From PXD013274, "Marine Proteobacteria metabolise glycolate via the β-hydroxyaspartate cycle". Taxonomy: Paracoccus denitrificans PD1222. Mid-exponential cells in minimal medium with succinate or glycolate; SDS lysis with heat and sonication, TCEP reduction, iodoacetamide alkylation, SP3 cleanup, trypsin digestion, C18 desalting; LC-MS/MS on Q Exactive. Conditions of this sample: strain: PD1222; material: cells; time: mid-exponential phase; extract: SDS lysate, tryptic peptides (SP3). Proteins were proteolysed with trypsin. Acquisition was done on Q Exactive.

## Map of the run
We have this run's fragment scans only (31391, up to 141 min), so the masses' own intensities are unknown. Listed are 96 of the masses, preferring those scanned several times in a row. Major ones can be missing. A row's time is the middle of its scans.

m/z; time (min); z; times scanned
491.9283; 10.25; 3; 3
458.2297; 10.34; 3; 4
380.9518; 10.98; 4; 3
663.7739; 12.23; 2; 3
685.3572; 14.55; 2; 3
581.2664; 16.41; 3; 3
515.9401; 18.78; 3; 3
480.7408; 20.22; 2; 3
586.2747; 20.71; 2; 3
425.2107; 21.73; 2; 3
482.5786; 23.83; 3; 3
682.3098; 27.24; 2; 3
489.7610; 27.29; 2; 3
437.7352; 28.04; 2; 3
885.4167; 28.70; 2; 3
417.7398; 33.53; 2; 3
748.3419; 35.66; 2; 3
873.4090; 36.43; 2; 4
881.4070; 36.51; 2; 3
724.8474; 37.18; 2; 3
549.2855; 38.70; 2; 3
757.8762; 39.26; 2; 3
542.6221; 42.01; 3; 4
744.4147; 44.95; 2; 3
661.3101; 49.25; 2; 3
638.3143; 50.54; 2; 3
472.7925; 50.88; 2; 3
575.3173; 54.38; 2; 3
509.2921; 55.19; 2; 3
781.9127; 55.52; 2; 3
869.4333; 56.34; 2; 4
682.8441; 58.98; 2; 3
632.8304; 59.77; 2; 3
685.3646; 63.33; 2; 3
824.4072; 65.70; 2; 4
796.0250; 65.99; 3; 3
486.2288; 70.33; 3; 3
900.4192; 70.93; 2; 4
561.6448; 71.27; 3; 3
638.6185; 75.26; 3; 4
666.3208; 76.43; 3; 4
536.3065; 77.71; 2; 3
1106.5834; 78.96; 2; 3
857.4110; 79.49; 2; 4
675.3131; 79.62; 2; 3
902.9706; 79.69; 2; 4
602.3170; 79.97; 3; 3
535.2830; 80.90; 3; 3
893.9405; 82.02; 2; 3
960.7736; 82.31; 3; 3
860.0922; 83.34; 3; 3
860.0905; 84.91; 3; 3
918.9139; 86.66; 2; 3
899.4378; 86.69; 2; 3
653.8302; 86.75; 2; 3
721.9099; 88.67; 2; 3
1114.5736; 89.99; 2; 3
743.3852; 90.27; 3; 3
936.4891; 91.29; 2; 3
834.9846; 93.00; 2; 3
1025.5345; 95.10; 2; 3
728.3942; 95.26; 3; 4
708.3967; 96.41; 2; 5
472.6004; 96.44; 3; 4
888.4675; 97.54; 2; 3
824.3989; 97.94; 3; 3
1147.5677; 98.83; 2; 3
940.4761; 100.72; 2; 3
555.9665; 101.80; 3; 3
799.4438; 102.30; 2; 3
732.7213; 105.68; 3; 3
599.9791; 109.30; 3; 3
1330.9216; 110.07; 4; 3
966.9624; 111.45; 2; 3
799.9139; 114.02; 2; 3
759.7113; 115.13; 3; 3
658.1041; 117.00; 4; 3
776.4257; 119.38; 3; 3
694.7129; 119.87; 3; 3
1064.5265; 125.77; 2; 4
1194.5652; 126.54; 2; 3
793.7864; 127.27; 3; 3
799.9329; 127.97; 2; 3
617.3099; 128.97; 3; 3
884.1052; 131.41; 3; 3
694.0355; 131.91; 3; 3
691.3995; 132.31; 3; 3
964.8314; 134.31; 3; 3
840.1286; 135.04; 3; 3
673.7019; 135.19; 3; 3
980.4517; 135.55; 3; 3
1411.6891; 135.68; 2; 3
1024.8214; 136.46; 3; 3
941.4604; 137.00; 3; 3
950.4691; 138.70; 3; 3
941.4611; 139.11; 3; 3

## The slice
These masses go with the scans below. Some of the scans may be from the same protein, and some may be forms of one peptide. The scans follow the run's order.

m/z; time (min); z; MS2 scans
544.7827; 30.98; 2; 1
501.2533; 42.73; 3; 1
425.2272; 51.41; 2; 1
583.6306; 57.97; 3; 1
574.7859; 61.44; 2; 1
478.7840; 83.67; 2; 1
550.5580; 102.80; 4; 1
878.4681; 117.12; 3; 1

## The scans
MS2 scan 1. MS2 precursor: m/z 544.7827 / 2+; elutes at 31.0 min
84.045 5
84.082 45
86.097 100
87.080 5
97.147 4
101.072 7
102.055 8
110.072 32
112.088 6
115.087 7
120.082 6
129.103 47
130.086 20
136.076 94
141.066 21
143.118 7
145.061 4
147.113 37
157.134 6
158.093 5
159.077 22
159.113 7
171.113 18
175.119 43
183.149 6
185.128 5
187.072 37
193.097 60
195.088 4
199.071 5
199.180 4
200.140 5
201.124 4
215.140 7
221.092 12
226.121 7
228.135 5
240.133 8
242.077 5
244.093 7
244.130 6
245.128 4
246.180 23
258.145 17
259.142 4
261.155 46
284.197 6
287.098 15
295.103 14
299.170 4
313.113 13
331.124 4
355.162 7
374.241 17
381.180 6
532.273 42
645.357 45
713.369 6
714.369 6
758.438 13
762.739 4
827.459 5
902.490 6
Ranking:
  ADGSLIGNDVK - almost certain
Source protein: Methyltransferase (Pden_2101, A1B3U9)
Fragment assignments: 84.08 (immonium K-NH3) | 86.10 (immonium L/I) | 129.10 (y1-H2O+) | 130.09 (y1-NH3+) | 147.11 (y1+) | 159.08 (a2+) | 187.07 (b2+) | 240.13 (internal-GSL-H2O) | 244.09 (b3+) | 246.18 (y2+) | 258.15 (internal-GSL) | 284.20 (internal-LIG) | 287.10 (internal-GND) | 313.11 (b4-H2O+) | 331.12 (b4+) | 532.27 (y5+) | 645.36 (y6+) | 758.44 (y7+) | 827.46 (y8-H2O+) | 902.49 (y9+)

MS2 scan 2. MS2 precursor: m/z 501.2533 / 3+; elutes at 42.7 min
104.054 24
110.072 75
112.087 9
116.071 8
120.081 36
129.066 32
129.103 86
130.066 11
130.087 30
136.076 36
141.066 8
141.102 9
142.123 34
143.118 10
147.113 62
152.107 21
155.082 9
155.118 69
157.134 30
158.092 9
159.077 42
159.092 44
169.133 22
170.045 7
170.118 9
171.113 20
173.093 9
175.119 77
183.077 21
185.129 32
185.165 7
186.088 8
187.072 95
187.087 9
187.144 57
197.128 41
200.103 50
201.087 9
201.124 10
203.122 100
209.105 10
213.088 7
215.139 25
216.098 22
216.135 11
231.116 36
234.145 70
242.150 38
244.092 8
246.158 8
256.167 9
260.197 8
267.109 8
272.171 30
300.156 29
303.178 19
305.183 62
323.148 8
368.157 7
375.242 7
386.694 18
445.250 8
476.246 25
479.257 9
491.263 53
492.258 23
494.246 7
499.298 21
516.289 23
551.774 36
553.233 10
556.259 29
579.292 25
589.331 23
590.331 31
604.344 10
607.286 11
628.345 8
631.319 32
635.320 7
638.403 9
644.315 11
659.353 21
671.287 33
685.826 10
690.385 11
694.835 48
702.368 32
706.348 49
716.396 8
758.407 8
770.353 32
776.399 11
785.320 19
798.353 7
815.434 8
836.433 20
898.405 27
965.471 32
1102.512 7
Ranking:
  LTNAHETMIWASK - almost certain
Source protein: Methyltransferase (Pden_2101, A1B3U9)
Fragment assignments: 104.05 (immonium M) | 110.07 (immonium H) | 129.10 (y1-H2O+) | 130.09 (y1-NH3+) | 147.11 (y1+) | 159.09 (immonium W) | 187.14 (a2+) | 197.13 (b2-H2O+) | 215.14 (b2+) | 216.14 (y2-H2O+) | 234.15 (y2+) | 305.18 (y3+) | 323.15 (internal-NAH) | 368.16 (internal-HET) | 491.26 (y4+) | 551.77 (y9++) | 604.34 (y5+) | 644.32 (y11++) | 685.83 (y12-H2O++) | 694.84 (y12++) | 836.43 (y7+) | 898.41 (b8+) | 965.47 (y8+)

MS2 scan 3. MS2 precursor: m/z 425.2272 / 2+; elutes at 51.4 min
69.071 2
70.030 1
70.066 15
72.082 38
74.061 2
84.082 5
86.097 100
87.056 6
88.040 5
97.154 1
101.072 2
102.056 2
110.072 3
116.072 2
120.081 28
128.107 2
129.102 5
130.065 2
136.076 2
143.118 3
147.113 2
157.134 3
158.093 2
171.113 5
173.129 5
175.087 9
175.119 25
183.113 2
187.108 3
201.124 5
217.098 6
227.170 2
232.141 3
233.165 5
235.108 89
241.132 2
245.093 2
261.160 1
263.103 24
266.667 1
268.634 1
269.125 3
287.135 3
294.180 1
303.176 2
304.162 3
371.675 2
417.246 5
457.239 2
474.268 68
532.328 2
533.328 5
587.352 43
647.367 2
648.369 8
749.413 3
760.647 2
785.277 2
Ranking:
  DFIGIER - almost certain
Source protein: Methyltransferase (Pden_2101, A1B3U9)
Fragment assignments: 86.10 (immonium L/I) | 88.04 (a1+) | 102.06 (immonium E) | 120.08 (immonium F) | 143.12 (internal-IG-CO) | 158.09 (y1-NH3+) | 171.11 (internal-IG) | 175.12 (y1+) | 233.17 (internal-FI-CO) | 235.11 (a2+) | 245.09 (b2-H2O+) | 261.16 (internal-FI) | 263.10 (b2+) | 287.14 (y2-NH3+) | 294.18 (y5++) | 304.16 (y2+) | 417.25 (y3+) | 457.24 (y4-NH3+) | 474.27 (y4+) | 587.35 (y5+)

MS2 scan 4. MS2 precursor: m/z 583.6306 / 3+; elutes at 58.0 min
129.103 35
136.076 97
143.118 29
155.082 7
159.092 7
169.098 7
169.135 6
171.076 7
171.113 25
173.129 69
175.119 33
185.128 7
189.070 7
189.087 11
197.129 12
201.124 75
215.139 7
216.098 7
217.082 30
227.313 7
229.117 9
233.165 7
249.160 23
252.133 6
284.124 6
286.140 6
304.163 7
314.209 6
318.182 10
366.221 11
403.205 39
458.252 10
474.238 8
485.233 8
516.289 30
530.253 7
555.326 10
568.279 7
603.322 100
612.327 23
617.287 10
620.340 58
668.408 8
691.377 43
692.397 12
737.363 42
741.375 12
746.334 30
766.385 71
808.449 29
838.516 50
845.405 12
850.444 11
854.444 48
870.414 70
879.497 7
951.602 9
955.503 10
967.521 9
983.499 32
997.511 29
Ranking:
  GMLRPGEELYSLNNR - almost certain
Source protein: Methyltransferase (Pden_2101, A1B3U9)
Fragment assignments: 136.08 (immonium Y) | 175.12 (y1+) | 189.07 (b2+) | 284.12 (internal-PGE) | 403.21 (y3+) | 458.25 (b4+) | 516.29 (y4+) | 603.32 (y5+) | 612.33 (b6+) | 741.38 (b7+) | 766.39 (y6+) | 870.41 (b8+) | 955.50 (a9+) | 983.50 (b9+)

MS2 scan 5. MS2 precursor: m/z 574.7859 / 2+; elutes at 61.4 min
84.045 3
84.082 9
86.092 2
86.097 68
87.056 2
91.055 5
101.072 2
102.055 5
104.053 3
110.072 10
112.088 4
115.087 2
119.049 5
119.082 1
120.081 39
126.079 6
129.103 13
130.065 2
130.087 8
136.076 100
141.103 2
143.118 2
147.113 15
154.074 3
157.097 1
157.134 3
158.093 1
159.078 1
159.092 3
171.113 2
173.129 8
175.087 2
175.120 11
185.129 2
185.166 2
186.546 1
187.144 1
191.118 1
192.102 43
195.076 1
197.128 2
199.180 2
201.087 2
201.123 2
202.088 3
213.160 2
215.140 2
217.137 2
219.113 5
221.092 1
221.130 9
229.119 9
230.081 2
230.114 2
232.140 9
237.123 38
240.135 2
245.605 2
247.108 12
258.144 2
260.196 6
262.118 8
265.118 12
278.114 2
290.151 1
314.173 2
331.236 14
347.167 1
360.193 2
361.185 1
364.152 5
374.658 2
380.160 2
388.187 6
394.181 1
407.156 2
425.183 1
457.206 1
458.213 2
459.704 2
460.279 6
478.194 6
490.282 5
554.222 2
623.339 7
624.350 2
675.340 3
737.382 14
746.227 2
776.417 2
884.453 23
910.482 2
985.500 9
Ranking:
  YTFNYEALK - almost certain
Source protein: Methyltransferase (Pden_2101, A1B3U9)
Fragment assignments: 84.05 (immonium E-H2O) | 84.08 (immonium K-NH3) | 86.10 (immonium L/I) | 87.06 (immonium N) | 102.06 (immonium E) | 120.08 (immonium F) | 129.10 (y1-H2O+) | 130.09 (y1-NH3+) | 136.08 (immonium Y) | 147.11 (y1+) | 157.13 (internal-AL-CO) | 185.13 (internal-AL) | 201.09 (internal-EA) | 237.12 (a2+) | 247.11 (b2-H2O+) | 260.20 (y2+) | 262.12 (internal-FN) | 265.12 (b2+) | 278.11 (internal-NY) | 314.17 (internal-EAL) | 331.24 (y3+) | 360.19 (y6-H2O++) | 364.15 (internal-YEA) | 394.18 (b3-H2O+) | 407.16 (internal-NYE) | 425.18 (internal-FNY) | 460.28 (y4+) | 478.19 (internal-NYEA) | 554.22 (internal-FNYE) | 623.34 (y5+) | 737.38 (y6+) | 884.45 (y7+) | 985.50 (y8+)

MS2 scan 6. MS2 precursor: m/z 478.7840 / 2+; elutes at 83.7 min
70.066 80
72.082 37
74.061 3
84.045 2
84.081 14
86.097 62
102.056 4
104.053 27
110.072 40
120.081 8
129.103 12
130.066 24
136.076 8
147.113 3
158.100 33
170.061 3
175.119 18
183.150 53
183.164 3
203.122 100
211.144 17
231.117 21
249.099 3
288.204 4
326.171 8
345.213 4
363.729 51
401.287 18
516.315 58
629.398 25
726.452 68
Ranking:
  MVPIDILR - almost certain
Source protein: Methyltransferase (Pden_2101, A1B3U9)
Fragment assignments: 70.07 (immonium P) | 72.08 (immonium V) | 86.10 (immonium L/I) | 104.05 (immonium M) | 175.12 (y1+) | 183.15 (internal-PI-CO) | 203.12 (a2+) | 211.14 (internal-PI) | 231.12 (b2+) | 288.20 (y2+) | 326.17 (internal-PID) | 363.73 (y6++) | 401.29 (y3+) | 516.32 (y4+) | 629.40 (y5+) | 726.45 (y6+)

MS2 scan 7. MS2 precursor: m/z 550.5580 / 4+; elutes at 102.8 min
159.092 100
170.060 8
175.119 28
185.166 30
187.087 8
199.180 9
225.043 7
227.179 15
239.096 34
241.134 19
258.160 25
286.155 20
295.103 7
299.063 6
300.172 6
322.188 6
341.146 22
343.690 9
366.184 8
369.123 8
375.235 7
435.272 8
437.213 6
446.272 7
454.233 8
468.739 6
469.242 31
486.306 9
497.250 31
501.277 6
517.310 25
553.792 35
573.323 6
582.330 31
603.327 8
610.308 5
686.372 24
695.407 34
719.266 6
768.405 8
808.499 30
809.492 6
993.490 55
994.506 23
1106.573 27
Ranking:
  ILKPDGAIWVIGSYHNIFR - almost certain
Source protein: Methyltransferase (Pden_2101, A1B3U9)
Fragment assignments: 159.09 (immonium W) | 175.12 (y1+) | 199.18 (a2+) | 227.18 (b2+) | 258.16 (internal-WV-CO) | 286.16 (internal-WV) | 300.17 (internal-IW) | 322.19 (y2+) | 341.15 (internal-PDGA) | 343.69 (y5++) | 435.27 (y3+) | 454.23 (internal-PDGAI) | 468.74 (y7++) | 497.25 (y8++) | 553.79 (y9++) | 603.33 (y10++) | 686.37 (y5+) | 695.41 (b7+) | 808.50 (b8+) | 993.49 (y8+) | 1106.57 (y9+)

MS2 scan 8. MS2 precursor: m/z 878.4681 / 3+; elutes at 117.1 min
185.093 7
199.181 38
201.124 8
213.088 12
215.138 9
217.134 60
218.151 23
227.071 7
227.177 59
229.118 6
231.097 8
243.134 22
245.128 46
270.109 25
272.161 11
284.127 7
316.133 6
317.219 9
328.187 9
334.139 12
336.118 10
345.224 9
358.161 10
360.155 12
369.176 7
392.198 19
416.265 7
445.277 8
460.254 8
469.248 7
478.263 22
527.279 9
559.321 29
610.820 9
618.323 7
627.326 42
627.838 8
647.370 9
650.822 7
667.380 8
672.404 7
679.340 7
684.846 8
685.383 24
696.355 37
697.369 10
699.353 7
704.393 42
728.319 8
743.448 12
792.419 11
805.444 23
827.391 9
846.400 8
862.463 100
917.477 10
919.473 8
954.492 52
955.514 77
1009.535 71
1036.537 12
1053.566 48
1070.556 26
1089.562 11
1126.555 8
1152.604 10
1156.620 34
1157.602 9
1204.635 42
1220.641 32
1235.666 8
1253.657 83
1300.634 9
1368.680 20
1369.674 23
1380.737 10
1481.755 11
Ranking:
  ILVGSTNPGDVVLDPFFGTGTTGAVAK - almost certain
Source protein: Methyltransferase (Pden_2101, A1B3U9)
Fragment assignments: 185.09 (internal-DP-CO) | 199.18 (a2+) | 201.12 (y2-NH3+) | 213.09 (internal-DP) | 217.13 (internal-PF-CO) | 218.15 (y2+) | 227.18 (b2+) | 229.12 (internal-LD) | 245.13 (internal-PF) | 270.11 (internal-PGD) | 317.22 (y3+) | 328.19 (internal-VLD) | 360.16 (internal-DPF) | 369.18 (internal-PGDV) | 392.20 (internal-PFF) | 445.28 (y5+) | 618.32 (y13-H2O++) | 627.33 (y13++) | 647.37 (y7+) | 667.38 (b7-H2O+) | 684.85 (y14++) | 685.38 (b7+) | 704.39 (y8+) | 805.44 (y9+) | 862.46 (y10+) | 917.48 (y19-H2O++) | 954.49 (b10+) | 1009.54 (y11+) | 1036.54 (b11-NH3+) | 1053.57 (b11+) | 1156.62 (y12+) | 1253.66 (y13+) | 1368.68 (y14+) | 1369.67 (y14+ 13C) | 1380.74 (b14+) | 1481.76 (y15+)

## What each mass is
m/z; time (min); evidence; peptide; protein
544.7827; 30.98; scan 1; ADGSLIGNDVK; Methyltransferase (A1B3U9)
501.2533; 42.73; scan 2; LTNAHETMIWASK; Methyltransferase (A1B3U9)
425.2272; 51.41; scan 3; DFIGIER; Methyltransferase (A1B3U9)
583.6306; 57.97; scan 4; GMLRPGEELYSLNNR; Methyltransferase (A1B3U9)
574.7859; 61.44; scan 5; YTFNYEALK; Methyltransferase (A1B3U9)
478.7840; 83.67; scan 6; MVPIDILR; Methyltransferase (A1B3U9)
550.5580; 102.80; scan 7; ILKPDGAIWVIGSYHNIFR; Methyltransferase (A1B3U9)
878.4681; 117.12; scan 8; ILVGSTNPGDVVLDPFFGTGTTGAVAK; Methyltransferase (A1B3U9)

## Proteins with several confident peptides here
- Scans 1, 2, 3, 4, 5, 6, 7 and 8: 8 peptides of Methyltransferase (Pden_2101, A1B3U9). These scans cover residues 92-110, 142-154, 160-168, 212-238, 243-249, 293-307, 314-324 and 354-361 of its 376 residues.